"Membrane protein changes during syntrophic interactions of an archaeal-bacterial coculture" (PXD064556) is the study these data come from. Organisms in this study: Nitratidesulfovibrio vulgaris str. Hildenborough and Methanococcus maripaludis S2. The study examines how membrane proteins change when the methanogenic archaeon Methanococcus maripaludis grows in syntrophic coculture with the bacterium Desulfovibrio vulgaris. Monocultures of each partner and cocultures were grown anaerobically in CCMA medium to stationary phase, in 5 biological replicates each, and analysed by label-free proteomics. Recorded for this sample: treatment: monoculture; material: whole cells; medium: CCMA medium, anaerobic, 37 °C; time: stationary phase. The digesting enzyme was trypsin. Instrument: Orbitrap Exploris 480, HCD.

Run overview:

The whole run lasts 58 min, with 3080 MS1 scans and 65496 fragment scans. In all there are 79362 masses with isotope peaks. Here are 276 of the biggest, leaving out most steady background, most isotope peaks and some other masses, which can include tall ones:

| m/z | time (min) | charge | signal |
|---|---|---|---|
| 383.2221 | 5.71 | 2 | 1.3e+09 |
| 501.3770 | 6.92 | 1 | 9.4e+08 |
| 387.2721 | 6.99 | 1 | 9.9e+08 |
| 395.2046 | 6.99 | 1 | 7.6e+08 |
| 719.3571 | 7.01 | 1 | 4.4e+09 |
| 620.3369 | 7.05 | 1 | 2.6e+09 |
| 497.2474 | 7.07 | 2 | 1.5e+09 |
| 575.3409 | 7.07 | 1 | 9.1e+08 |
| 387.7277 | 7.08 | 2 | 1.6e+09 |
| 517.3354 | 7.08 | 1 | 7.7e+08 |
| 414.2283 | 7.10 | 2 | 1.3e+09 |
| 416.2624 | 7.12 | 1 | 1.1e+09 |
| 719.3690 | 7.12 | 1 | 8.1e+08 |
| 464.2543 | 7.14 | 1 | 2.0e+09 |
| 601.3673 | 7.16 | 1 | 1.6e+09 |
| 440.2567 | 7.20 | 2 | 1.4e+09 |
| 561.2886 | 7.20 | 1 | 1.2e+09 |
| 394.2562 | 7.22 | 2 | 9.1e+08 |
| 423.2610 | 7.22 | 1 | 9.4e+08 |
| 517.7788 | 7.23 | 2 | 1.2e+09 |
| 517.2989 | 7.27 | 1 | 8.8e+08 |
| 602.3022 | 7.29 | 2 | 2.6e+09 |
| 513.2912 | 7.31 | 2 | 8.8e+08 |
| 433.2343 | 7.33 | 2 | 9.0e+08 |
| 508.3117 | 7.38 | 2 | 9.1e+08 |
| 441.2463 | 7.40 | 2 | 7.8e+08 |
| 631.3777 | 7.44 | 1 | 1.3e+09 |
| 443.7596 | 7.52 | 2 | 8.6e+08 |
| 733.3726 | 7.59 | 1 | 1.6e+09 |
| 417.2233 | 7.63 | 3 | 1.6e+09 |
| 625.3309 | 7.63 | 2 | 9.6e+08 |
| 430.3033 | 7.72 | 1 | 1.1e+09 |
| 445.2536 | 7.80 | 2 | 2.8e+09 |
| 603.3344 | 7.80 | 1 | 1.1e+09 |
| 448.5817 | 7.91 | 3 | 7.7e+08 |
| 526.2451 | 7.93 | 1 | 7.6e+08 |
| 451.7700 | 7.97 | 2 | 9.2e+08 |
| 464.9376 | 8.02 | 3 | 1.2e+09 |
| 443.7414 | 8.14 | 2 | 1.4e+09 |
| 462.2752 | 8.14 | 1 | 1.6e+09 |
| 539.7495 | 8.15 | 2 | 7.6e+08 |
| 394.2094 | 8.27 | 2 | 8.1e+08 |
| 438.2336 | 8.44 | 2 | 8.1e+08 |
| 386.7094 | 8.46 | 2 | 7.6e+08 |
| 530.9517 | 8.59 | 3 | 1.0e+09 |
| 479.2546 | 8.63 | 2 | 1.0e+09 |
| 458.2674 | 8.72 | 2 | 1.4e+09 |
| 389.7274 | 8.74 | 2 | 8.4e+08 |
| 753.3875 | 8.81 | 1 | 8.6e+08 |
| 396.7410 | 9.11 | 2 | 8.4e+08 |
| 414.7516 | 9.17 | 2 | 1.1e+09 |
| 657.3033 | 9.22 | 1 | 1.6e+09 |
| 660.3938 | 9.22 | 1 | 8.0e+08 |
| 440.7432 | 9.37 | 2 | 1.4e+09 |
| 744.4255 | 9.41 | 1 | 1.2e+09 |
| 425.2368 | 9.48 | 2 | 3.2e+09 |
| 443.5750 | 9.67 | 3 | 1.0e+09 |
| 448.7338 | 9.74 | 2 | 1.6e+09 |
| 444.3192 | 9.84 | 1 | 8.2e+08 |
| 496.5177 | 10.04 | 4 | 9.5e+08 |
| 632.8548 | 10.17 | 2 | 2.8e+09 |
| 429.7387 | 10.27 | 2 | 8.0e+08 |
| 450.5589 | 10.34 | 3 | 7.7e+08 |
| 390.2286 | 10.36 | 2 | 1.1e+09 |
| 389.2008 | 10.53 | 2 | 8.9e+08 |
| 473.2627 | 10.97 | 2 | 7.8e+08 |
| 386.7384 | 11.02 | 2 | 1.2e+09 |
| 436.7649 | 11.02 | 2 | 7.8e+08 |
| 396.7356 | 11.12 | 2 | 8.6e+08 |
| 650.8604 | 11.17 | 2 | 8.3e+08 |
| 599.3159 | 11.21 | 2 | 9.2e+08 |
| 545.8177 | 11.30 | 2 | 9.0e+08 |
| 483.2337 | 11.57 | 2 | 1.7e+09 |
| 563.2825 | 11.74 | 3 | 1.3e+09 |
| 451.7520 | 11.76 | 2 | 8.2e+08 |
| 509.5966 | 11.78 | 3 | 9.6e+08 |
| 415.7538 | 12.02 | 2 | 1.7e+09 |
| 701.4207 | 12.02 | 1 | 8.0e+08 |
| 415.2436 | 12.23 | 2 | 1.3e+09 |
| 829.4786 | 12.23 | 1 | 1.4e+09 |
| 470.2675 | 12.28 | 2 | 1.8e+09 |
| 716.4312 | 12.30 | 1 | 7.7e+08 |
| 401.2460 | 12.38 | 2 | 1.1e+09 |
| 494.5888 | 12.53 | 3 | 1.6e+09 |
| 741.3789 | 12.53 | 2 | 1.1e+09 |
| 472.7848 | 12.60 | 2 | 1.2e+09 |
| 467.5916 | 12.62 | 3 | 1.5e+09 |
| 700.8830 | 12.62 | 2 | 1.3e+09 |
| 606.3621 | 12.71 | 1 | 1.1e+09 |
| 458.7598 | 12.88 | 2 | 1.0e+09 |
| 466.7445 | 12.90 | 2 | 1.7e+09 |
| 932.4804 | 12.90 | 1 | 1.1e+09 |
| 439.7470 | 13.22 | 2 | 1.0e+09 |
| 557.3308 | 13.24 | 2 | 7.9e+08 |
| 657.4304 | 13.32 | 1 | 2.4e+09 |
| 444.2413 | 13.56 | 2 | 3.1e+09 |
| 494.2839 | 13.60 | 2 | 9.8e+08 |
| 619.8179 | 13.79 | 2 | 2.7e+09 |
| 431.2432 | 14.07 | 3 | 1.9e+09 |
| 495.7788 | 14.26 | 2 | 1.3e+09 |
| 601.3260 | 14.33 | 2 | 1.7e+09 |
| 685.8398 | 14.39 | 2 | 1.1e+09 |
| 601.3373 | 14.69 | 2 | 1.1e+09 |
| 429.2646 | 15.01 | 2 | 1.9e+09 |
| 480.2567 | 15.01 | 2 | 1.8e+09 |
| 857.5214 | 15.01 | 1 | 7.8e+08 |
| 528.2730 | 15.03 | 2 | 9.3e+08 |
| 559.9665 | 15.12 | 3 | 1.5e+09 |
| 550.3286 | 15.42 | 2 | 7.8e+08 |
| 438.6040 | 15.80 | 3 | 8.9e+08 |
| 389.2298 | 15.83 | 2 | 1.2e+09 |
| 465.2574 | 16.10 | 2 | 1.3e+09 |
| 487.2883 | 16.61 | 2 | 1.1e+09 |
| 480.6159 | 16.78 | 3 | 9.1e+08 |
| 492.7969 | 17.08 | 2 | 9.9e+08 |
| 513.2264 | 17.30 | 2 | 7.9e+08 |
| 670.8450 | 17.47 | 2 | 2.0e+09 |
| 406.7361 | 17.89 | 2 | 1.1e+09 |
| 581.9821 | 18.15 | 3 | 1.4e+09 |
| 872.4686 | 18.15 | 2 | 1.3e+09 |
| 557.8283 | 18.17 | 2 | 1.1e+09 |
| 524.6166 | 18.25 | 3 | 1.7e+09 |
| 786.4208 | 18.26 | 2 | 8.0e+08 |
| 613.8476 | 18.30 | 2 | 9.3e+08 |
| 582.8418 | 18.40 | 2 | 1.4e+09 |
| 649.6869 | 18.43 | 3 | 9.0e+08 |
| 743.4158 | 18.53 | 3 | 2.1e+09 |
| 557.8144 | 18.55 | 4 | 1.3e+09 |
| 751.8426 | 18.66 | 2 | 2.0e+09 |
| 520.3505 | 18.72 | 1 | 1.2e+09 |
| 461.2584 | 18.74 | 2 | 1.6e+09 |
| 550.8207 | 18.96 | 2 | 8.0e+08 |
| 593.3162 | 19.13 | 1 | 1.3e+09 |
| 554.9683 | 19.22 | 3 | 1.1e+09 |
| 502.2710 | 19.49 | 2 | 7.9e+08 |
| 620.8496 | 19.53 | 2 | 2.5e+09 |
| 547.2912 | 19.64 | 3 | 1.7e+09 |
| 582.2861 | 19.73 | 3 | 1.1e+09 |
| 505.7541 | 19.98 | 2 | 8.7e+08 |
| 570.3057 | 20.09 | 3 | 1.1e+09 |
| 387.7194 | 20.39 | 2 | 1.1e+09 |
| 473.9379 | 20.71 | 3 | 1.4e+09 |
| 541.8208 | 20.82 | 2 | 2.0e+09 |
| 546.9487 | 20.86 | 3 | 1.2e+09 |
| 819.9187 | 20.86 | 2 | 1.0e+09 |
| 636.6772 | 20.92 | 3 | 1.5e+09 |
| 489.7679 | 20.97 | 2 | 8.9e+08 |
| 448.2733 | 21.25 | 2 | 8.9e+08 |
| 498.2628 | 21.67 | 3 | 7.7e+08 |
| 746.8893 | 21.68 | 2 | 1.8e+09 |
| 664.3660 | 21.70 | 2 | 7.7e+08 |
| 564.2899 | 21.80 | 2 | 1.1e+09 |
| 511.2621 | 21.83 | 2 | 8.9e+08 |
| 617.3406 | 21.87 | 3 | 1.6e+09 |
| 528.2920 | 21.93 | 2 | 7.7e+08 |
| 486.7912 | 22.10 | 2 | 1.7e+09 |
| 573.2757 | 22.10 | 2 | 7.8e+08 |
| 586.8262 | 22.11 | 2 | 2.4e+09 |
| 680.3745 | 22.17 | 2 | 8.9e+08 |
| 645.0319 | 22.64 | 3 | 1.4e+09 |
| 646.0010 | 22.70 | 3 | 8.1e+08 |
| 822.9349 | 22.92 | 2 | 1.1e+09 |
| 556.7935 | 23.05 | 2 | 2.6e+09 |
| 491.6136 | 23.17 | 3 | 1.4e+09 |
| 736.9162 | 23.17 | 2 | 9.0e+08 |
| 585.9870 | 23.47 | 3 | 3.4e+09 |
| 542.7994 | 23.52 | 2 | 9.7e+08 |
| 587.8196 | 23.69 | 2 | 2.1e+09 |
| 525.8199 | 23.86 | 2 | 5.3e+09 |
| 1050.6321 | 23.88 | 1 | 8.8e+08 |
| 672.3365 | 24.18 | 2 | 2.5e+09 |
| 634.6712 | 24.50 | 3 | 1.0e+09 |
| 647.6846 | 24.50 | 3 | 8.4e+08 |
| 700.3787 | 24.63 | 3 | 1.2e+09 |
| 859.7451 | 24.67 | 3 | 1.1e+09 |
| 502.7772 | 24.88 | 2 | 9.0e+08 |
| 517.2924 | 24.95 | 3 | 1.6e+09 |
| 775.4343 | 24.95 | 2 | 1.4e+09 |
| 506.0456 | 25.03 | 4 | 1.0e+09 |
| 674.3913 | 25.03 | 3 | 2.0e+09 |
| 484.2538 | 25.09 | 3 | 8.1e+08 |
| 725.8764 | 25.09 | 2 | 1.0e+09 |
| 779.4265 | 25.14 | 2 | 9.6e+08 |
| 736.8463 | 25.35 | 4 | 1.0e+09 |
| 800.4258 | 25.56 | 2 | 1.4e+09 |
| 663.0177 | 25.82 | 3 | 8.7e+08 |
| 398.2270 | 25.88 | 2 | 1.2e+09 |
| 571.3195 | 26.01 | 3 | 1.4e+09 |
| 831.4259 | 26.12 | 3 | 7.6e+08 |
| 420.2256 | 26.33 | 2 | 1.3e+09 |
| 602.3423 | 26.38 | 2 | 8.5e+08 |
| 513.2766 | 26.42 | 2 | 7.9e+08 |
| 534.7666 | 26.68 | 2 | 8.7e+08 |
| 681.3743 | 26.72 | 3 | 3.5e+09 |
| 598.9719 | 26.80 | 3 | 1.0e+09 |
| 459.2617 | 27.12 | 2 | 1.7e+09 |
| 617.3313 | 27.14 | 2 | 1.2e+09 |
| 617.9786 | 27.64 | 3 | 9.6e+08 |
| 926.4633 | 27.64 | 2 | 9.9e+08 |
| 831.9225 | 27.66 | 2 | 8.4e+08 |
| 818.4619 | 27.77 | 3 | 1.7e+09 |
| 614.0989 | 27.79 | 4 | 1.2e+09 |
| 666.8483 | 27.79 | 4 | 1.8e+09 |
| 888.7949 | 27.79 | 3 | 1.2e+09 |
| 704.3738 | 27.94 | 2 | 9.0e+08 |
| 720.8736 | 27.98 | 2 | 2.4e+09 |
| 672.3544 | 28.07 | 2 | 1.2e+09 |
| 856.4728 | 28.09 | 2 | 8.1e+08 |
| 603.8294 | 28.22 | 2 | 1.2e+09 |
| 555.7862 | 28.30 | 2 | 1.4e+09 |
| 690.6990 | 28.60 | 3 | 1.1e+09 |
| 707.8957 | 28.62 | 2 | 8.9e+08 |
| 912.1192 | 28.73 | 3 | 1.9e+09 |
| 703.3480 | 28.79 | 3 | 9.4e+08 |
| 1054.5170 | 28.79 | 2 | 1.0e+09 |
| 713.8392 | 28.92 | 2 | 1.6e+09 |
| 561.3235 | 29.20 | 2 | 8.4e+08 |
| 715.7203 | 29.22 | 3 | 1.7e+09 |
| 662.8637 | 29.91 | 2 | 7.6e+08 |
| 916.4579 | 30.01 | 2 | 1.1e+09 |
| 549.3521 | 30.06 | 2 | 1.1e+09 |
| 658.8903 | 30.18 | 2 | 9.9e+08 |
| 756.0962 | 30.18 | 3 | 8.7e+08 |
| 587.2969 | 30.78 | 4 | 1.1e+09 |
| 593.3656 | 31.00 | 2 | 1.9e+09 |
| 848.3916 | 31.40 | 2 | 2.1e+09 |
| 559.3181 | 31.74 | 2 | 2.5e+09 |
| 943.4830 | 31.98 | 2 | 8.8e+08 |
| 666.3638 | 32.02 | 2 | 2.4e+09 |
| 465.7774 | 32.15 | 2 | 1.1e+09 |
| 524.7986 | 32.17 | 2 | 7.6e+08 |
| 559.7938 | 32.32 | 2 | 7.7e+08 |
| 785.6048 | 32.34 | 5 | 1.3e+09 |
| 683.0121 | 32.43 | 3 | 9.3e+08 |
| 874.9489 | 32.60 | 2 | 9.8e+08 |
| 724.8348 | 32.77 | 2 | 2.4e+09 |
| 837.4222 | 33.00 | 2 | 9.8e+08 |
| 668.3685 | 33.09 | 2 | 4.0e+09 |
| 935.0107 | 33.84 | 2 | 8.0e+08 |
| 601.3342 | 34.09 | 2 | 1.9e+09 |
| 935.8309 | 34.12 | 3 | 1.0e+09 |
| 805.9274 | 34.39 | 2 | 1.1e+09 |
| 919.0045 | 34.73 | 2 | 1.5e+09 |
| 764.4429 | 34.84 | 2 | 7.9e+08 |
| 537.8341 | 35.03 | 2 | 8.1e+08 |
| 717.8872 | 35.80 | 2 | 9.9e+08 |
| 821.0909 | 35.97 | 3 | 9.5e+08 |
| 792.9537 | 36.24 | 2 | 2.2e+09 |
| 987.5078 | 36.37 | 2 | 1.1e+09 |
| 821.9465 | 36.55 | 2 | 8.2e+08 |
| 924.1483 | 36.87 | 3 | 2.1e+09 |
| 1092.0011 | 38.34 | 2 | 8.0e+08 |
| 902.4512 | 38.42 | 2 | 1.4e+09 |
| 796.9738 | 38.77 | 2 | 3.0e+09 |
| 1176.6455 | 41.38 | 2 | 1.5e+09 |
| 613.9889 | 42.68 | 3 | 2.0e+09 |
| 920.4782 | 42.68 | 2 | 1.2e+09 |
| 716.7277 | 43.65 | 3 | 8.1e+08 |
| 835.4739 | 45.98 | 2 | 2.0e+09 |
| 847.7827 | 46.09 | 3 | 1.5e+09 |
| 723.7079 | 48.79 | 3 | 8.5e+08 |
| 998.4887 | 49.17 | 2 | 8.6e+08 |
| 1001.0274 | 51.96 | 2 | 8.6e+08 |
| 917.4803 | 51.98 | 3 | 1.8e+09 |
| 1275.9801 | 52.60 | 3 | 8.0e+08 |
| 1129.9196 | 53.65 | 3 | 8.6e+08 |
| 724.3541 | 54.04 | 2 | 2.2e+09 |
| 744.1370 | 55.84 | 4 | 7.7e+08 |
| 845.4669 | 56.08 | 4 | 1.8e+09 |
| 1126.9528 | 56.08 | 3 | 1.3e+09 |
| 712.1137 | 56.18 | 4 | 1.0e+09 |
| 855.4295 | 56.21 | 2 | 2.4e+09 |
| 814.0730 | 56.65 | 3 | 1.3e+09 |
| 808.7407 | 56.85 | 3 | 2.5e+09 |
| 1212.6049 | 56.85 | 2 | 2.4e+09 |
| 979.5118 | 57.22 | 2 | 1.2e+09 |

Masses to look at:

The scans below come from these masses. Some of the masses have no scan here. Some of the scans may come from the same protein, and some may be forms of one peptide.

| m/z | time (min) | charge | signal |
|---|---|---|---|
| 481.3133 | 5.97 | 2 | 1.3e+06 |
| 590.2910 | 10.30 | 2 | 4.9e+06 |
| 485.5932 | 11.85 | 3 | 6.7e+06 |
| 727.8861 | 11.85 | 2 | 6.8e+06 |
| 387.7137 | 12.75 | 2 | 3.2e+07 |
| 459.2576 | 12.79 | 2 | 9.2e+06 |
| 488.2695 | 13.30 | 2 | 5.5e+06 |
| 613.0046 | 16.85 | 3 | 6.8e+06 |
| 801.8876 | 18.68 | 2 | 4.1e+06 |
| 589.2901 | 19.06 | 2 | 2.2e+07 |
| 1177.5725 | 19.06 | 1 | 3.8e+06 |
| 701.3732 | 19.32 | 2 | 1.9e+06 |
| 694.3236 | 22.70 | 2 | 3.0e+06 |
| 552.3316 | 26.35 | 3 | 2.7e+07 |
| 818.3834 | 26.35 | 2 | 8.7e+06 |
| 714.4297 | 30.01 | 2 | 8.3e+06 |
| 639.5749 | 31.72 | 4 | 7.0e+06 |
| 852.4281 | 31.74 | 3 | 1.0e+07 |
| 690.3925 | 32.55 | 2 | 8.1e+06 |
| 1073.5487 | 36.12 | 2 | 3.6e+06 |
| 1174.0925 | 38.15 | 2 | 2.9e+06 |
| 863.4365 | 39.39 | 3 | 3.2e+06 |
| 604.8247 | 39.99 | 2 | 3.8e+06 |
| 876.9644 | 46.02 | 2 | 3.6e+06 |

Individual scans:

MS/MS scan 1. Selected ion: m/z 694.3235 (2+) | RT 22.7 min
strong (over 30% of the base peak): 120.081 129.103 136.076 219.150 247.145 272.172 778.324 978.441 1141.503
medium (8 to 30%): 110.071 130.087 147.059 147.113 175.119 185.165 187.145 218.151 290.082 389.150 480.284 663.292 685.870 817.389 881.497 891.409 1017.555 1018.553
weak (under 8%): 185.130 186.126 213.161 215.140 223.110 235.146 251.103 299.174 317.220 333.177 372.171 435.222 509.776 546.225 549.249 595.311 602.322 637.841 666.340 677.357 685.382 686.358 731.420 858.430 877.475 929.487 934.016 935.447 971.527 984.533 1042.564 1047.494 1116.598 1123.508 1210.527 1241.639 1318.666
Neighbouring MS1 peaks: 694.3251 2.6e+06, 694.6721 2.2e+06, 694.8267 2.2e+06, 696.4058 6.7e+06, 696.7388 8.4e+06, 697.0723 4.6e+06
Peak identities: 120.081 = Imm-F, 129.103 = y1-H2O, 130.087 = y1-NH3, 136.076 = Imm-Y, 147.113 = y1, 218.151 = y2, 219.150 = a2, 223.110 = YS-CO internal, 247.145 = b2, 251.103 = YS internal, 333.177 = y3, 549.249 = y5, 663.292 = y6, 778.324 = y7, 891.409 = y8, 978.441 = y9, 1141.503 = y10
Best candidate: FVYSIDNSEDAK, near certain, 99%
Source protein: Probable cobalt-precorrin-6B C(15)-methyltransferase (decarboxylating) (cbiT, P61820)

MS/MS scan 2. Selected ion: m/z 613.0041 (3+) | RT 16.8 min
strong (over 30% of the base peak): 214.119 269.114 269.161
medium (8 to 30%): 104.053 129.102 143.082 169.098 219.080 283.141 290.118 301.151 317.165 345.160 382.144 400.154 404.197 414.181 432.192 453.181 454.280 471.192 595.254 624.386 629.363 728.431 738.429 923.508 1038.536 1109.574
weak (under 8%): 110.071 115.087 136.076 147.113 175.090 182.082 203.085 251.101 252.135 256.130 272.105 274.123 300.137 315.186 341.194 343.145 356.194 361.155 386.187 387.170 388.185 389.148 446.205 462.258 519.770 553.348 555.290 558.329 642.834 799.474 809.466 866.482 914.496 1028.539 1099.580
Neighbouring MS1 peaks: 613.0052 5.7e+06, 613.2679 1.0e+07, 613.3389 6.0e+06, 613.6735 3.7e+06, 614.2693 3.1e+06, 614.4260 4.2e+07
Peak identities: no assignments
Best candidate: not identified

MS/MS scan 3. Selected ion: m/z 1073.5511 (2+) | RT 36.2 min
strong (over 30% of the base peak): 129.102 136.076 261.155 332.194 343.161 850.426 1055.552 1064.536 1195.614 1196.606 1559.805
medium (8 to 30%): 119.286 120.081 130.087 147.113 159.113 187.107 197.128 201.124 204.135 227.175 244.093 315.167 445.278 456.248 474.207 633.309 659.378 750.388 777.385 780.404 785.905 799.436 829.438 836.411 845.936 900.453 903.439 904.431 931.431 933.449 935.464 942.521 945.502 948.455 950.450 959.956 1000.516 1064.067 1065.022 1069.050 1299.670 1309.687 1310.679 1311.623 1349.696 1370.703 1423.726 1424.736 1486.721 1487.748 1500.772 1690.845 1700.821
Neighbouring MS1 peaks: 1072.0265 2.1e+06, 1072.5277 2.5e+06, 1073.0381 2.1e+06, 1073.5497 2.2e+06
Peak identities: no assignments
Best candidate: unidentified

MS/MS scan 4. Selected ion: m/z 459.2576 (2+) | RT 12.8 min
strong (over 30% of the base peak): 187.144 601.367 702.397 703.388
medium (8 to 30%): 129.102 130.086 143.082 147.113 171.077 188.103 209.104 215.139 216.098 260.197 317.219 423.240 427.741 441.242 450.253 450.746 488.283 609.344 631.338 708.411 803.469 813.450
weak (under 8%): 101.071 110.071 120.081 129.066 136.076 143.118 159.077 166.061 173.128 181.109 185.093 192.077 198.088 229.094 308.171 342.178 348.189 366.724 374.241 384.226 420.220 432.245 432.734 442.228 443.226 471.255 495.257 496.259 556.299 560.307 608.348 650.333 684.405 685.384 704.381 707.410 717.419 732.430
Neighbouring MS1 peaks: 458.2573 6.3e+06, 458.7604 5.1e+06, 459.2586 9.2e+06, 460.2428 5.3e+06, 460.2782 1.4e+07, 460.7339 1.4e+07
Peak identities: 129.102 = y1-H2O, 130.086 = y1-NH3, 147.113 = y1, 188.103 = a2, 198.088 = b2-H2O, 216.098 = b2, 260.197 = y2, 342.178 = LNN internal, 374.241 = y3, 443.226 = TLNN internal, 450.253 = p-H2O++, 450.746 = p-NH3++, 471.255 = y4-NH3, 488.283 = y4, 601.367 = y5, 684.405 = y6-H2O, 685.384 = y6-NH3, 803.469 = y7
Best candidate: NTTLNNLK, near certain, 99%
Source protein: Probable cobalt-precorrin-6B C(15)-methyltransferase (decarboxylating) (cbiT, P61820)
Probably mixed in: AHVLFSGGK (2+, m/z 458.26): 209.104 = b2, 308.171 = b3, 348.189 = y4, 495.257 = y5, 707.410 = y7

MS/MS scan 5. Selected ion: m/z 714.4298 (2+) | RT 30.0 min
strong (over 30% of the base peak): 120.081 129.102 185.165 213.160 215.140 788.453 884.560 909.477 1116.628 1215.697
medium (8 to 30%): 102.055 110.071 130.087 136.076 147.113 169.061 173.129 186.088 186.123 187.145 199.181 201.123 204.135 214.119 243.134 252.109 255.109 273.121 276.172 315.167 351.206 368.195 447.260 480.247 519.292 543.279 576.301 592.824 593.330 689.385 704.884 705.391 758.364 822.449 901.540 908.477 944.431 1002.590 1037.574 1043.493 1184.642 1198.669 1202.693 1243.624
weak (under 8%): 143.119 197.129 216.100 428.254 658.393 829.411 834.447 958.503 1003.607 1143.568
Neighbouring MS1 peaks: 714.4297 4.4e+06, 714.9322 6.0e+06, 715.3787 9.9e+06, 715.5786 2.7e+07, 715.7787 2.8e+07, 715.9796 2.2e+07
Peak identities: 102.055 = Imm-E, 129.102 = y1-H2O, 130.087 = y1-NH3, 147.113 = y1, 185.165 = a2, 213.160 = b2, 315.167 = VNT internal, 428.254 = VNTI internal, 447.260 = y4, 576.301 = y5, 689.385 = y6, 788.453 = y7, 901.540 = y8, 1002.590 = y9, 1116.628 = y10, 1198.669 = y11-NH3, 1215.697 = y11
Best candidate: IVVNTIVLENSVK, near certain, 99%
Source protein: Probable cobalt-precorrin-6B C(15)-methyltransferase (decarboxylating) (cbiT, P61820)

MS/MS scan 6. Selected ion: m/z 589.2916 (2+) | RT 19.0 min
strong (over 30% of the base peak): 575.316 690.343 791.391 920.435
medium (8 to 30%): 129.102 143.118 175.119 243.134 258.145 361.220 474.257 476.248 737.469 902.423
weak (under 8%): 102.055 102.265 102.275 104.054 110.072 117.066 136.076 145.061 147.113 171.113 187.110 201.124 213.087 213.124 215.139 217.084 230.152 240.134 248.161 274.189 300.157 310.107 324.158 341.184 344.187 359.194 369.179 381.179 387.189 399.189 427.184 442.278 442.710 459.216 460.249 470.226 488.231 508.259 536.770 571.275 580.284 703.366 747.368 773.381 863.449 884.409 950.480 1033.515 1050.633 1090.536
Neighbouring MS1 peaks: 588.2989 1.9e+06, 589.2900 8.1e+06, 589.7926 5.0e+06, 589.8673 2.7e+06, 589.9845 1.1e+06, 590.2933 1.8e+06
Peak identities: 102.055 = Imm-E, 117.066 = a2, 143.118 = GL-CO internal, 145.061 = b2, 171.113 = GL internal, 175.119 = y1, 187.110 = SV internal, 215.139 = LE-CO internal, 217.084 = TD internal, 230.152 = a3, 240.134 = b3-H2O, 243.134 = LE internal, 258.145 = b3, 274.189 = y2, 300.157 = GLE internal, 359.194 = a4, 361.220 = y3, 369.179 = b4-H2O, 387.189 = b4, 459.216 = y4-NH3, 470.226 = b5-H2O, 476.248 = y4, 488.231 = b5, 508.259 = y9-H2O++, 536.770 = y10-H2O++, 575.316 = y5, 580.284 = p-H2O++, 690.343 = y6, 773.381 = y7-H2O, 791.391 = y7, 902.423 = y8-H2O, 920.435 = y8, 1033.515 = y9, 1090.536 = y10
Best candidate: SGLETDVDSVR, near certain, 99%
Source protein: Protein-export membrane protein SecF (secF, Q6LX29)

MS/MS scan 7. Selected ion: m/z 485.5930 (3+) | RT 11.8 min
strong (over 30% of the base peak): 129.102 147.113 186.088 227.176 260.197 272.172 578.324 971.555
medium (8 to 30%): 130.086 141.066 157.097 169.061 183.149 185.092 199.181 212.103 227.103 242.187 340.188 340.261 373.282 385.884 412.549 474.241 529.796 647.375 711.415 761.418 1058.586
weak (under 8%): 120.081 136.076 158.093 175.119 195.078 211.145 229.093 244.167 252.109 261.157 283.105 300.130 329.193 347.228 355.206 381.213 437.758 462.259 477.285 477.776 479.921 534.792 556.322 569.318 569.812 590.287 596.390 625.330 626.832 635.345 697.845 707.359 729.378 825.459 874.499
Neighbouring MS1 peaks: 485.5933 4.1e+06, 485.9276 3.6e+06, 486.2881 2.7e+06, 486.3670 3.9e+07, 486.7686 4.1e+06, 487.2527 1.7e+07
Peak identities: 129.102 = y1-H2O, 130.086 = y1-NH3, 147.113 = y1, 157.097 = PS-CO internal, 158.093 = a2, 169.061 = b2-NH3, 183.149 = PI-CO internal, 185.092 = PS internal, 186.088 = b2, 211.145 = PI internal, 212.103 = NP internal, 229.093 = NN internal, 242.187 = y2-H2O, 260.197 = y2, 283.105 = b3-NH3, 300.130 = b3, 347.228 = y3, 381.213 = y7++, 385.884 = y11+++, 437.758 = y8++, 462.259 = y4, 479.921 = p-NH3+++, 529.796 = y10++, 569.318 = y11-H2O++, 569.812 = y11-NH3++, 578.324 = y11++, 625.330 = PINGKD internal, 626.832 = y12-NH3++, 635.345 = y12++, 647.375 = y6, 761.418 = y7, 874.499 = y8, 971.555 = y9, 1058.586 = y10
Best candidate: ANNPSPINGKDSLK, near certain, 99%
Source protein: 2-hydroxyglutaryl-CoA dehydratase (Component D) related protein (MMP0346, Q6M0C5)

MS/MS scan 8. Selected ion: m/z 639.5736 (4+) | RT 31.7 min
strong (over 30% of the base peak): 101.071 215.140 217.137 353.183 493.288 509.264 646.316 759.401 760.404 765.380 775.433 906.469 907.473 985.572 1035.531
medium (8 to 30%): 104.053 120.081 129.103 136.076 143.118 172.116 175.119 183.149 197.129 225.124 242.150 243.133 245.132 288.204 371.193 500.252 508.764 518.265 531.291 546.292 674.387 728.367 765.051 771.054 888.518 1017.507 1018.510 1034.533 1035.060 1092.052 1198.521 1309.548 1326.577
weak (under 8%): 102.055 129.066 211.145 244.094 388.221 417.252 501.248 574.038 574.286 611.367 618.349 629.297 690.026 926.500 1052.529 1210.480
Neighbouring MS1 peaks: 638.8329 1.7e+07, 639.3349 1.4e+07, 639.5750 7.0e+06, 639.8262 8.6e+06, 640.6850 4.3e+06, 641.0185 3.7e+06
Peak identities: 101.071 = Imm-Q, 102.055 = Imm-E, 104.053 = Imm-M, 120.081 = Imm-F, 175.119 = y1, 217.137 = a2, 245.132 = b2, 288.204 = y2, 388.221 = y6++, 417.252 = y3, 493.288 = y8++, 546.292 = y4, 674.387 = y5, 690.026 = y17+++, 728.367 = y18+++, 771.054 = y19+++, 775.433 = y6, 888.518 = y7, 926.500 = y15++, 985.572 = y8, 1034.533 = y17++, 1092.052 = y18++
Best candidate: MIQDSEFFRMEGVPITKEEIR, near certain, 99%
Source protein: Probable cobalt-precorrin-6B C(15)-methyltransferase (decarboxylating) (cbiT, P61820)
Probably mixed in: EIQFLDNELR (2+, m/z 638.83): 243.133 = b2, 371.193 = b3, 518.265 = b4, 531.291 = y4, 646.316 = y5, 759.401 = y6, 906.469 = y7

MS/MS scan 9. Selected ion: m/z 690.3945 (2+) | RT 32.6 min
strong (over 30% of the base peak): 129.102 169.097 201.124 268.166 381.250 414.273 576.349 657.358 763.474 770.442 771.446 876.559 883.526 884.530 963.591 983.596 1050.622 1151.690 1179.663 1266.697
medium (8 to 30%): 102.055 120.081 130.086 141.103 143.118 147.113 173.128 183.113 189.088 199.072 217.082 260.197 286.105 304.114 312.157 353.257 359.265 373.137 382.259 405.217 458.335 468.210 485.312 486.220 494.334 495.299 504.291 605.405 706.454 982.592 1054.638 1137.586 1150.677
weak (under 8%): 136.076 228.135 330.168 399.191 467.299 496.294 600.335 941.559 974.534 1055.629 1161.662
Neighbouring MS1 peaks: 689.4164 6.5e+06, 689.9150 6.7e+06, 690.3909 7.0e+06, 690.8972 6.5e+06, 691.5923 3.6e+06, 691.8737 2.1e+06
Peak identities: 102.055 = Imm-E, 120.081 = Imm-F, 129.102 = y1-H2O, 130.086 = y1-NH3, 147.113 = y1, 173.128 = a2, 183.113 = b2-H2O, 201.124 = b2, 260.197 = y2, 286.105 = SES-H2O internal, 304.114 = SES internal, 312.157 = b3-H2O, 330.168 = b3, 359.265 = y3, 399.191 = b4-H2O, 405.217 = GTFV internal, 458.335 = y4, 486.220 = b5-H2O, 605.405 = y5, 706.454 = y6, 763.474 = y7, 876.559 = y8, 963.591 = y9, 1050.622 = y10, 1161.662 = y11-H2O, 1179.663 = y11, 1266.697 = y12
Best candidate: ISESSIGTFVVIK, near certain, 99%
Source protein: Protein-export membrane protein SecF (secF, Q6LX29)

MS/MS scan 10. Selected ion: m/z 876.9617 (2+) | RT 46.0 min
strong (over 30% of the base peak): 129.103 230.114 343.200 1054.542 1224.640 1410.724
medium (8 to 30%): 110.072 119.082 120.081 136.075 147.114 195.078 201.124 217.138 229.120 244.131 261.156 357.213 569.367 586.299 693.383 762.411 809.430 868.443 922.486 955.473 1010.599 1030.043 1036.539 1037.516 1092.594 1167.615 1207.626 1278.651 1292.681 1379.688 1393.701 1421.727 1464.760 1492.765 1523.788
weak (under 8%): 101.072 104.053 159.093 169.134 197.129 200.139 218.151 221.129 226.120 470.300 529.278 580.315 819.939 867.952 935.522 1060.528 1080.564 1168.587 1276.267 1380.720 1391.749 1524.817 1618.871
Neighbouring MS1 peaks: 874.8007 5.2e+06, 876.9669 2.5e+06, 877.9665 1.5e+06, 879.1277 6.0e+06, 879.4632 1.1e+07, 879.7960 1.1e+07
Peak identities: no assignments
Best candidate: unassigned

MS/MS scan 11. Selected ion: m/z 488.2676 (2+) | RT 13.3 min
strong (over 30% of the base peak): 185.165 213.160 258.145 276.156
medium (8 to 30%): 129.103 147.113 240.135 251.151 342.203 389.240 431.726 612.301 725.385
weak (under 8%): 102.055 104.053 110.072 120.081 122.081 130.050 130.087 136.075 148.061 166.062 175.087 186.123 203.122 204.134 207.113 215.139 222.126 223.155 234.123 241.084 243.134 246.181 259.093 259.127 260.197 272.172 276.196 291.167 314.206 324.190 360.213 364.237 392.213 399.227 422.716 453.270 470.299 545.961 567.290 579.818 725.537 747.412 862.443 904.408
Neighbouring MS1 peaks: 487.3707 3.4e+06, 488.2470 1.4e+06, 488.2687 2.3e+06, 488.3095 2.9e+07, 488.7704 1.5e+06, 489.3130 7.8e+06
Peak identities: 110.072 = Imm-H, 129.103 = y1-H2O, 130.087 = y1-NH3, 136.075 = Imm-Y, 147.113 = y1, 186.123 = y2-H2O, 204.134 = y2, 223.155 = a2, 251.151 = b2, 291.167 = y3, 364.237 = b3, 392.213 = y4, 422.716 = y8-H2O++, 431.726 = y8++, 612.301 = y6, 725.385 = y7, 862.443 = y8
Best candidate: IHLGYTSGK, near certain, 99%
Source protein: Conserved hypothetical archaeal protein (MMP1554, Q6LX00)

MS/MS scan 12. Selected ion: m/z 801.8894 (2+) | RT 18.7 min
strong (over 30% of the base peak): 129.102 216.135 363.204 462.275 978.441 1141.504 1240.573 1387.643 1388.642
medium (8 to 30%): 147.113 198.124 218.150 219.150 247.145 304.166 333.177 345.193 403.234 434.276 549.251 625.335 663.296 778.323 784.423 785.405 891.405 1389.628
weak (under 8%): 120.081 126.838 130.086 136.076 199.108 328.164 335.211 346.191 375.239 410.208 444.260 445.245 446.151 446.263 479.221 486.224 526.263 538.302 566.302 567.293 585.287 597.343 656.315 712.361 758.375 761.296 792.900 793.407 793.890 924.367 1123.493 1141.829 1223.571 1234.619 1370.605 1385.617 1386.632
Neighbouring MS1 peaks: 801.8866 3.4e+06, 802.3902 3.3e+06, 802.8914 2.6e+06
Compared with scan 1, the neutral mass is about 215.13 Da heavier. Recurring here: scan 1's y2, y3, y5, y6, y7, y8, y9 and y10. Shifted by that mass: scan 1's b2 to 462.275 (b4 here).
Peak identities: 120.081 = Imm-F, 129.102 = y1-H2O, 130.086 = y1-NH3, 136.076 = Imm-Y, 147.113 = y1, 198.124 = b2-H2O, 199.108 = b2-NH3, 216.135 = b2, 218.150 = y2, 219.150 = FV-CO internal, 247.145 = FV internal, 333.177 = y3, 335.211 = a3, 345.193 = b3-H2O, 363.204 = b3, 375.239 = KFV internal, 410.208 = FVY internal, 434.276 = a4, 444.260 = b4-H2O, 445.245 = b4-NH3, 446.151 = DNSE internal, 462.275 = b4, 538.302 = KFVY internal, 549.251 = y5, 597.343 = a5, 625.335 = b5, 663.296 = y6, 712.361 = b6, 758.375 = y13++, 761.296 = y7-NH3, 778.323 = y7, 891.405 = y8, 978.441 = y9, 1123.493 = y10-H2O, 1141.504 = y10, 1240.573 = y11, 1370.605 = y12-NH3, 1385.617 = b12, 1386.632 = b12 13C, 1387.643 = y12, 1388.642 = y12 13C
Best candidate: SKFVYSIDNSEDAK, near certain, 99%
Source protein: Probable cobalt-precorrin-6B C(15)-methyltransferase (decarboxylating) (cbiT, P61820)

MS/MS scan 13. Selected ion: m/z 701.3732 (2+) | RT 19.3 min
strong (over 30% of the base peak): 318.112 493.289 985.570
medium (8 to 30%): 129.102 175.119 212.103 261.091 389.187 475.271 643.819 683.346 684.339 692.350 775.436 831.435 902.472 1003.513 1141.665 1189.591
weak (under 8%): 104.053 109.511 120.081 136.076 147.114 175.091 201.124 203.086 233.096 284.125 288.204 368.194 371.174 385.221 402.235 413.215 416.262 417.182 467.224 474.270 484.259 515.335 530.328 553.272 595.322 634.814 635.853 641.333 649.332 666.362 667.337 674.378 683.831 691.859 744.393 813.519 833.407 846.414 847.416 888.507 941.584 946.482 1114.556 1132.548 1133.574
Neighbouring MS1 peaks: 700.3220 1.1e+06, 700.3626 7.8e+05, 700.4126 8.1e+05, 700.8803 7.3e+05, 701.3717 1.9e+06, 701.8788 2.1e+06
Relative to scan 8, this peptide measures about 1153.53 Da lighter. Shared peaks include scan 8's y1, y2, y5, y6, y7, y8 and y8++.
Peak identities: 104.053 = Imm-M, 175.119 = y1, 233.096 = a2, 261.091 = b2, 288.204 = y2, 318.112 = b3, 389.187 = a4, 417.182 = b4, 493.289 = y8++, 635.853 = y11++, 674.378 = y5, 775.436 = y6, 888.507 = y7, 985.570 = y8, 1114.556 = b10, 1141.665 = y10
Best candidate: MEGVPITKEEIR, near certain, 99%
Source protein: Probable cobalt-precorrin-6B C(15)-methyltransferase (decarboxylating) (cbiT, P61820)

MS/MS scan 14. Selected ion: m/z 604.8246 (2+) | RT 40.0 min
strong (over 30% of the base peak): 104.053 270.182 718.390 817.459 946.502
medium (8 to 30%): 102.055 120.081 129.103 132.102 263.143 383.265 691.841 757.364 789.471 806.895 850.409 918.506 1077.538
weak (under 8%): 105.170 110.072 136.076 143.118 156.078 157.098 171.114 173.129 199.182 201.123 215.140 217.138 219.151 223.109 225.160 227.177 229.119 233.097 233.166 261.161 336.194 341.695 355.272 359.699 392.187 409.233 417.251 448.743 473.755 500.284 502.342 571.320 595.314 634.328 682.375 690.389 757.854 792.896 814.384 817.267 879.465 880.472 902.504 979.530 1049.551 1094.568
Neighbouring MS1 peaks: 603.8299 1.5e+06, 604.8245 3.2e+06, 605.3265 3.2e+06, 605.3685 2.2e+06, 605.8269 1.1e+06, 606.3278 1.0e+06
Peak identities: 102.055 = Imm-E, 104.053 = Imm-M, 120.081 = Imm-F, 132.102 = y1, 201.123 = VE-CO internal, 229.119 = VE internal, 263.143 = y2, 359.699 = b6++, 392.187 = y3, 409.233 = b7++, 473.755 = b8++, 500.284 = b4, 571.320 = b5, 718.390 = b6, 817.459 = b7, 918.506 = a8, 946.502 = b8, 1049.551 = a9, 1077.538 = b9
Best candidate: TRIEAFVEMI, very likely, 90% / TRLEAFVEMI, long shot, 5%
The I/L forms fit the peaks equally well.
Source protein: 2-hydroxyglutaryl-CoA dehydratase (Component D) related protein (MMP0346, Q6M0C5)

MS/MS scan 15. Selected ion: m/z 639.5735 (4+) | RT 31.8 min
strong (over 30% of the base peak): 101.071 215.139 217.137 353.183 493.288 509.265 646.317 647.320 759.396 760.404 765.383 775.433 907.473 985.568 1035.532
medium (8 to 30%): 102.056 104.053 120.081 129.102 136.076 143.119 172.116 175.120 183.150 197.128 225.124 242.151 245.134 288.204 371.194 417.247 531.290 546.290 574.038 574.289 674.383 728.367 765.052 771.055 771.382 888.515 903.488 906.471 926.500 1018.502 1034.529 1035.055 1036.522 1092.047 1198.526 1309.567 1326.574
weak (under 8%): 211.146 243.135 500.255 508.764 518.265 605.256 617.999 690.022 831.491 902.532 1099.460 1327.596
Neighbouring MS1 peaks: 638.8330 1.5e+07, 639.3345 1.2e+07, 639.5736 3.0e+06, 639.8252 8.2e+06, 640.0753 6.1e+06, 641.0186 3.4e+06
The same precursor as scan 8 and at about the same time. The peaks in common include scan 8's y8, y8++, y15++, y17++, y17+++, y18++, y18+++ and y19+++.
Peak identities: 101.071 = Imm-Q, 102.056 = Imm-E, 104.053 = Imm-M, 120.081 = Imm-F, 175.120 = y1, 217.137 = a2, 245.134 = b2, 288.204 = y2, 417.247 = y3, 493.288 = y8++, 546.290 = y4, 617.999 = y15+++, 674.383 = y5, 690.022 = y17+++, 728.367 = y18+++, 771.055 = y19+++, 771.382 = y19+++ 13C, 775.433 = y6, 888.515 = y7, 926.500 = y15++, 985.568 = y8, 1034.529 = y17++, 1092.047 = y18++
Best candidate: MIQDSEFFRMEGVPITKEEIR, near certain, 99%
Source protein: Probable cobalt-precorrin-6B C(15)-methyltransferase (decarboxylating) (cbiT, P61820)
Probably mixed in: EIQFLDNELR (2+, m/z 638.83): 243.135 = b2, 371.194 = b3, 518.265 = b4, 531.290 = y4, 646.317 = y5, 906.471 = y7

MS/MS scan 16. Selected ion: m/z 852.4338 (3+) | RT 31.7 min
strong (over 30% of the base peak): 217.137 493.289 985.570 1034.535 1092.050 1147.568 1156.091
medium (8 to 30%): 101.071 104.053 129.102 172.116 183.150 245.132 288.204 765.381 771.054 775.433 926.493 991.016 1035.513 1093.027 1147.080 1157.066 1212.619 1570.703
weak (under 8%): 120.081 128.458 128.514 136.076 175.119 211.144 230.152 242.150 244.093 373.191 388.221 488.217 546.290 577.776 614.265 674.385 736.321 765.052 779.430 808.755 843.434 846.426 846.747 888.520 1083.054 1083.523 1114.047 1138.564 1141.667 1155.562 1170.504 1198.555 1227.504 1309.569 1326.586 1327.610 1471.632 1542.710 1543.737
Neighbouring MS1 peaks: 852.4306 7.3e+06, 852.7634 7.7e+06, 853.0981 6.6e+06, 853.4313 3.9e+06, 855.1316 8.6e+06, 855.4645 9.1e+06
Same neutral mass as scan 8, at another charge and at about the same time. The peaks in common include scan 8's y6++, y7, y8, y8++, y15++, y17++, y18++ and y19+++.
Peak identities: 101.071 = Imm-Q, 104.053 = Imm-M, 120.081 = Imm-F, 175.119 = y1, 183.150 = PI-CO internal, 211.144 = PI internal, 217.137 = a2, 230.152 = TK internal, 242.150 = IQ internal, 244.093 = QD internal, 245.132 = b2, 288.204 = y2, 373.191 = b3, 388.221 = y6++, 488.217 = b4, 493.289 = y8++, 546.290 = y4, 577.776 = b9++, 674.385 = y5, 736.321 = b12++, 771.054 = y19+++, 775.433 = y6, 779.430 = y13++, 846.426 = p-H2O+++, 846.747 = p-NH3+++, 888.520 = y7, 926.493 = y15++, 985.570 = y8, 991.016 = y16++, 1034.535 = y17++, 1083.054 = y18-H2O++, 1083.523 = y18-NH3++, 1092.050 = y18++, 1141.667 = y10, 1147.080 = y19-H2O++, 1147.568 = y19-NH3++, 1156.091 = y19++, 1212.619 = y20++, 1471.632 = b12, 1542.710 = a13, 1570.703 = b13
Best candidate: MIQDSEFFRMEGVPITKEEIR, near certain, 99%
Source protein: Probable cobalt-precorrin-6B C(15)-methyltransferase (decarboxylating) (cbiT, P61820)

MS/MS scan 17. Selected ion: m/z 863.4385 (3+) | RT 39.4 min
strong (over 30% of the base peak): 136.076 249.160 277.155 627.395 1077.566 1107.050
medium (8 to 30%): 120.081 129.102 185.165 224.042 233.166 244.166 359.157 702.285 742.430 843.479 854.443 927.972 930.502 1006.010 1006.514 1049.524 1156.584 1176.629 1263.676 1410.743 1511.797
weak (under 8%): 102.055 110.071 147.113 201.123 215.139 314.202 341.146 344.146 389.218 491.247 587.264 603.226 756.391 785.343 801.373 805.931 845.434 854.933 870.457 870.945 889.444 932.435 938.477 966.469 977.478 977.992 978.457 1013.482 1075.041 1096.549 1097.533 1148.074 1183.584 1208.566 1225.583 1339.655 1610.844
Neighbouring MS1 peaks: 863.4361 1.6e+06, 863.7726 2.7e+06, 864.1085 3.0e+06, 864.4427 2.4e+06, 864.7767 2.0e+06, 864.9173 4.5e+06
Peak identities: 102.055 = Imm-E, 120.081 = Imm-F, 129.102 = y1-H2O, 136.076 = Imm-Y, 147.113 = y1, 201.123 = VT internal, 249.160 = a2, 277.155 = b2, 314.202 = y5++, 344.146 = VDE internal, 359.157 = VDSG internal, 491.247 = b4, 627.395 = y5, 742.430 = y6, 756.391 = y13++, 805.931 = y14++, 843.479 = y7, 870.457 = y15++, 927.972 = y16++, 930.502 = y8, 978.457 = b9, 1006.010 = y18++, 1006.514 = y18++ 13C, 1049.524 = y19++, 1077.566 = y9, 1107.050 = y20++, 1148.074 = y21-NH3++, 1156.584 = y21++, 1176.629 = y10, 1263.676 = y11, 1410.743 = y12, 1511.797 = y13, 1610.844 = y14
Best candidate: YLVDSGVDEVTFSVFSTDPNLRK, near certain, 99%
Source protein: Conserved hypothetical archaeal protein (MMP1554, Q6LX00)

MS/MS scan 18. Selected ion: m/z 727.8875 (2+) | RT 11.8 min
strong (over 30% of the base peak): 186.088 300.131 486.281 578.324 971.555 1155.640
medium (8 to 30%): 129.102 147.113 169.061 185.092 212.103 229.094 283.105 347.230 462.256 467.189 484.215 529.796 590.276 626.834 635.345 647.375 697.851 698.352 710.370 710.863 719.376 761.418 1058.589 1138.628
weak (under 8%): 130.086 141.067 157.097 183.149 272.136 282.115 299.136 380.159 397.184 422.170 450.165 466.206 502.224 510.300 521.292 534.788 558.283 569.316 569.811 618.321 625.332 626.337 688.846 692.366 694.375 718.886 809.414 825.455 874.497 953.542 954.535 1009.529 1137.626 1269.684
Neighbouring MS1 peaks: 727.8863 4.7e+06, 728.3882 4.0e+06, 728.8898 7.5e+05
Same neutral mass as scan 7, at another charge and at about the same time. Recurring here: that scan's y6, y7, y8, y9, y10, y10++, y11++ and y12++.
Peak identities: 129.102 = y1-H2O, 130.086 = y1-NH3, 147.113 = y1, 157.097 = PS-CO internal, 169.061 = b2-NH3, 185.092 = PS internal, 186.088 = b2, 212.103 = NP internal, 229.094 = NN internal, 272.136 = a3, 283.105 = b3-NH3, 299.136 = NPS internal, 300.131 = b3, 347.230 = y3, 380.159 = b4-NH3, 397.184 = b4, 462.256 = y4, 466.206 = b5-H2O, 467.189 = b5-NH3, 484.215 = b5, 486.281 = y9++, 529.796 = y10++, 569.316 = y11-H2O++, 569.811 = y11-NH3++, 578.324 = y11++, 625.332 = PINGKD internal, 626.337 = y12-H2O++, 626.834 = y12-NH3++, 635.345 = y12++, 647.375 = y6, 692.366 = y13++, 718.886 = p-H2O++, 719.376 = p-NH3++, 761.418 = y7, 874.497 = y8, 953.542 = y9-H2O, 954.535 = y9-NH3, 971.555 = y9, 1058.589 = y10, 1137.626 = y11-H2O, 1155.640 = y11, 1269.684 = y12
Best candidate: ANNPSPINGKDSLK, near certain, 99%
Source protein: 2-hydroxyglutaryl-CoA dehydratase (Component D) related protein (MMP0346, Q6M0C5)

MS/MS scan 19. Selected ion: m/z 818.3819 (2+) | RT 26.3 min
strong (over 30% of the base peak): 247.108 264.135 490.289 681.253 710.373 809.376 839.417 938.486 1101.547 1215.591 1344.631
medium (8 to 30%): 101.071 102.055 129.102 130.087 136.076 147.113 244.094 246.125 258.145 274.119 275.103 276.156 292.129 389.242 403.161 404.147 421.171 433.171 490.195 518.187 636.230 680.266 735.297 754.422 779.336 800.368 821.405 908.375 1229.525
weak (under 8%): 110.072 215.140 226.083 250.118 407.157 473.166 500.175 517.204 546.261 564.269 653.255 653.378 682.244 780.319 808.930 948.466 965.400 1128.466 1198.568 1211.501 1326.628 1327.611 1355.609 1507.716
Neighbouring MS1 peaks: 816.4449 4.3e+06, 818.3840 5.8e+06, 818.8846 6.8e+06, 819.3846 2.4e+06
Peak identities: 101.071 = a1, 102.055 = Imm-E, 129.102 = y1-H2O, 130.087 = y1-NH3, 136.076 = Imm-Y, 147.113 = y1, 215.140 = TI internal, 226.083 = EN-H2O internal, 244.094 = EN internal, 258.145 = y2-H2O, 264.135 = a2, 274.119 = b2-H2O, 275.103 = b2-NH3, 276.156 = y2, 292.129 = b2, 389.242 = y3, 403.161 = b3-H2O, 404.147 = b3-NH3, 407.157 = YEN internal, 421.171 = b3, 490.289 = y4, 517.204 = b4-H2O, 518.187 = b4-NH3, 680.266 = b5-H2O, 681.253 = b5-NH3, 710.373 = y6, 779.336 = b6-H2O, 780.319 = b6-NH3, 809.376 = p-H2O++, 821.405 = y7-H2O, 839.417 = y7, 908.375 = b7-H2O, 938.486 = y8, 965.400 = b8-H2O, 1101.547 = y9, 1128.466 = b9-H2O, 1198.568 = y10-NH3, 1215.591 = y10, 1326.628 = y11-H2O, 1327.611 = y11-NH3, 1344.631 = y11
Best candidate: QYENYVEGYTIEK, near certain, 99%
Source protein: 2-hydroxyglutaryl-CoA dehydratase (Component D) related protein (MMP0346, Q6M0C5)

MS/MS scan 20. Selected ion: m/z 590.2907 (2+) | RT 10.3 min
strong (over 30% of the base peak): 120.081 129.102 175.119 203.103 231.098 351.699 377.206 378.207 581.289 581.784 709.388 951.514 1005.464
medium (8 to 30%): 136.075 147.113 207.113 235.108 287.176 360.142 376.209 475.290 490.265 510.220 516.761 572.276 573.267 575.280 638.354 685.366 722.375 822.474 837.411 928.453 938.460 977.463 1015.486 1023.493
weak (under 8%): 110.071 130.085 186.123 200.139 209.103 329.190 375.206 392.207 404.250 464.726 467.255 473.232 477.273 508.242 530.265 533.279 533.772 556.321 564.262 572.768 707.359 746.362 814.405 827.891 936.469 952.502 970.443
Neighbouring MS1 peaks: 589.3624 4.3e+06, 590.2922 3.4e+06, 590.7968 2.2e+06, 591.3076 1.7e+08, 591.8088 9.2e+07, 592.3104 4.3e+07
Peak identities: 120.081 = Imm-F, 175.119 = y1, 207.113 = a2, 235.108 = b2, 287.176 = y4++, 351.699 = y5++, 464.726 = y7-NH3++, 508.242 = y8-NH3++, 516.761 = y8++, 556.321 = y4-NH3, 581.289 = p-H2O++, 581.784 = p-NH3++, 685.366 = y5-NH3, 814.405 = y6-NH3, 928.453 = y7-NH3, 1005.464 = b8, 1015.486 = y8-NH3
Best candidate: FSNEERIER, likely, 80% / anything else, long shot, 20%
Source protein: 2-hydroxyglutaryl-CoA dehydratase (Component D) related protein (MMP0346, Q6M0C5), if the peptide is right

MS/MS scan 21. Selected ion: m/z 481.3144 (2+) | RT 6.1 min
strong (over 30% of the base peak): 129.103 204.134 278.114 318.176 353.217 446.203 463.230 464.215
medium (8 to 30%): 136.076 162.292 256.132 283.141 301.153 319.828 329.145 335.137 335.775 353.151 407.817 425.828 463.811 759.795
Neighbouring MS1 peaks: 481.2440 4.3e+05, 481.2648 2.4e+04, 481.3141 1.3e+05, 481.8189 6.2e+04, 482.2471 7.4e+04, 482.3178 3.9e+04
Peak identities: no assignments
Best candidate: none found

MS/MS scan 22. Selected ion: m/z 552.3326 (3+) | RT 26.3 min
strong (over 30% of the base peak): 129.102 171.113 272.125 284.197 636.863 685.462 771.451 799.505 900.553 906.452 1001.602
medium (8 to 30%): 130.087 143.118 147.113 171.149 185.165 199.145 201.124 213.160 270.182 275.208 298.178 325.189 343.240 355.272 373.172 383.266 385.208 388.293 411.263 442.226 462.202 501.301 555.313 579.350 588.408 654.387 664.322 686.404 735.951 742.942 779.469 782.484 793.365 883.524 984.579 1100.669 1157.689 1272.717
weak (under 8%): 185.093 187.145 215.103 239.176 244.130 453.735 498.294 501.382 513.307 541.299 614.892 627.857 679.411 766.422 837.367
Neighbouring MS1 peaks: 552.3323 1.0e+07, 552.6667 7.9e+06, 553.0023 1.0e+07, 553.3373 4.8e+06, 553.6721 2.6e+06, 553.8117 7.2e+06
Peak identities: 129.102 = y1-H2O, 130.087 = y1-NH3, 143.118 = a1, 147.113 = y1, 187.145 = y3++, 284.197 = b2, 355.272 = y3-H2O, 501.301 = y9++, 501.382 = y4, 513.307 = a4, 541.299 = b4, 654.387 = b5, 686.404 = y12++, 742.942 = y13++, 984.579 = y9-NH3, 1001.602 = y9
Best candidate: K[Acetyl]IQELGNTLDKILK, very likely, 85% / anything else, long shot, 15%
Source protein: Possible purine NTPase (MMP0740, Q6LZ89)

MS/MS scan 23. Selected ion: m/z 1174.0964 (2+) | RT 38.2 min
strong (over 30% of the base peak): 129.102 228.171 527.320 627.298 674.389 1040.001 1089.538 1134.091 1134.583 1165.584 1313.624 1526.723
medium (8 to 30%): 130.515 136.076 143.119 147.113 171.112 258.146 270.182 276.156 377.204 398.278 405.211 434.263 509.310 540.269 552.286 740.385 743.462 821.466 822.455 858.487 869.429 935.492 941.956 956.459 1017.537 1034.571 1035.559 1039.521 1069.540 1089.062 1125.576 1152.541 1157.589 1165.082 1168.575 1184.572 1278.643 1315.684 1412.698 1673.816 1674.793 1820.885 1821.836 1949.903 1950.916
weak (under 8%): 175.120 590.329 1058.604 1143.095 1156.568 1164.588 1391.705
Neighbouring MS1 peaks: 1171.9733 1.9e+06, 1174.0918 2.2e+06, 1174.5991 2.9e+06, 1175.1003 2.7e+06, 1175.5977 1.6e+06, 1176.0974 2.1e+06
Peak identities: 129.102 = y1-H2O, 136.076 = Imm-Y, 143.119 = a2, 147.113 = y1, 171.112 = b2, 228.171 = VK internal, 258.146 = y2-H2O, 270.182 = b3, 276.156 = y2, 377.204 = y3, 398.278 = b4, 509.310 = b5-H2O, 527.320 = b5, 540.269 = y4, 552.286 = KEFF internal, 627.298 = y5, 674.389 = b6, 740.385 = y6, 821.466 = b7, 869.429 = y7, 935.492 = b8, 956.459 = y8, 1017.537 = b9-NH3, 1034.571 = b9, 1039.521 = y17++, 1069.540 = y9, 1165.082 = p-H2O++, 1165.584 = p-NH3++, 1184.572 = y10, 1278.643 = b11, 1313.624 = y11, 1391.705 = b12, 1412.698 = y12, 1526.723 = y13, 1673.816 = y14, 1820.885 = y15, 1949.903 = y16, 1950.916 = y16 13C
Best candidate: AVVKEFFNVEDLSELSYTEK, near certain, 99%
Source protein: Protein-export membrane protein SecF (secF, Q6LX29)

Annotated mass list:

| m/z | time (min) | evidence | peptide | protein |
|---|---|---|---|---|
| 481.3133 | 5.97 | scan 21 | unlabelled | - |
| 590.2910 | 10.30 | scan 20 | FSNEERIER (uncertain) | 2-hydroxyglutaryl-CoA dehydratase (Component D) related protein (Q6M0C5), if the peptide is right |
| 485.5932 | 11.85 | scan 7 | ANNPSPINGKDSLK | 2-hydroxyglutaryl-CoA dehydratase (Component D) related protein (Q6M0C5) |
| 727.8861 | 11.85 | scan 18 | ANNPSPINGKDSLK | 2-hydroxyglutaryl-CoA dehydratase (Component D) related protein (Q6M0C5) |
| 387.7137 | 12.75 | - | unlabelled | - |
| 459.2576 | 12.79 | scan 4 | NTTLNNLK | cbiT |
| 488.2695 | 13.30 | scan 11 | IHLGYTSGK | Conserved hypothetical archaeal protein (Q6LX00) |
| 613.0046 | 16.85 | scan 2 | unlabelled | - |
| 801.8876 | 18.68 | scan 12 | SKFVYSIDNSEDAK | cbiT |
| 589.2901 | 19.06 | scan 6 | SGLETDVDSVR | secF |
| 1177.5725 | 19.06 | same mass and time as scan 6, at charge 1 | SGLETDVDSVR | secF |
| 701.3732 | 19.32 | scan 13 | MEGVPITKEEIR | cbiT |
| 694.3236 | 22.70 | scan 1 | FVYSIDNSEDAK | cbiT |
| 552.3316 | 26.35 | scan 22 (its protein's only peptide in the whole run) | K[Acetyl]IQELGNTLDKILK | Possible purine NTPase (Q6LZ89) (rests on one peptide) |
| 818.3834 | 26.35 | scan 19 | QYENYVEGYTIEK | 2-hydroxyglutaryl-CoA dehydratase (Component D) related protein (Q6M0C5) |
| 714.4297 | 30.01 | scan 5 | IVVNTIVLENSVK | cbiT |
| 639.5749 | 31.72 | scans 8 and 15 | MIQDSEFFRMEGVPITKEEIR | cbiT |
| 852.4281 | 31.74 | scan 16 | MIQDSEFFRMEGVPITKEEIR | cbiT |
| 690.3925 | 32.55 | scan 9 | ISESSIGTFVVIK | secF |
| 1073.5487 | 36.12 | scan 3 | unlabelled | - |
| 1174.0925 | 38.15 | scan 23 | AVVKEFFNVEDLSELSYTEK | secF |
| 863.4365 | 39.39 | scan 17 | YLVDSGVDEVTFSVFSTDPNLRK | Conserved hypothetical archaeal protein (Q6LX00) |
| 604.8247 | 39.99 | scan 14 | TRIEAFVEMI | 2-hydroxyglutaryl-CoA dehydratase (Component D) related protein (Q6M0C5) |
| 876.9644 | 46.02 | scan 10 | unlabelled | - |

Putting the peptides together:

- Scans 1, 4, 5, 8, 12, 13, 15 and 16: 6 peptides of Probable cobalt-precorrin-6B C(15)-methyltransferase (decarboxylating) (cbiT, P61820). These scans cover residues 1-21, 54-75 and 124-136 of its 181 residues.
- Scans 6, 9 and 23: 3 peptides of Protein-export membrane protein SecF (secF, Q6LX29). These scans cover residues 64-107 of its 281 residues.
- Scans 7, 14, 18 and 19: 3 peptides of 2-hydroxyglutaryl-CoA dehydratase (Component D) related protein (MMP0346, Q6M0C5). These scans cover residues 183-196, 271-283 and 364-373 of its 373 residues. Scan 20 may belong here too.
- Scans 11 and 17: 2 peptides of Conserved hypothetical archaeal protein (MMP1554, Q6LX00). These scans cover residues 137-145 and 155-177 of its 436 residues.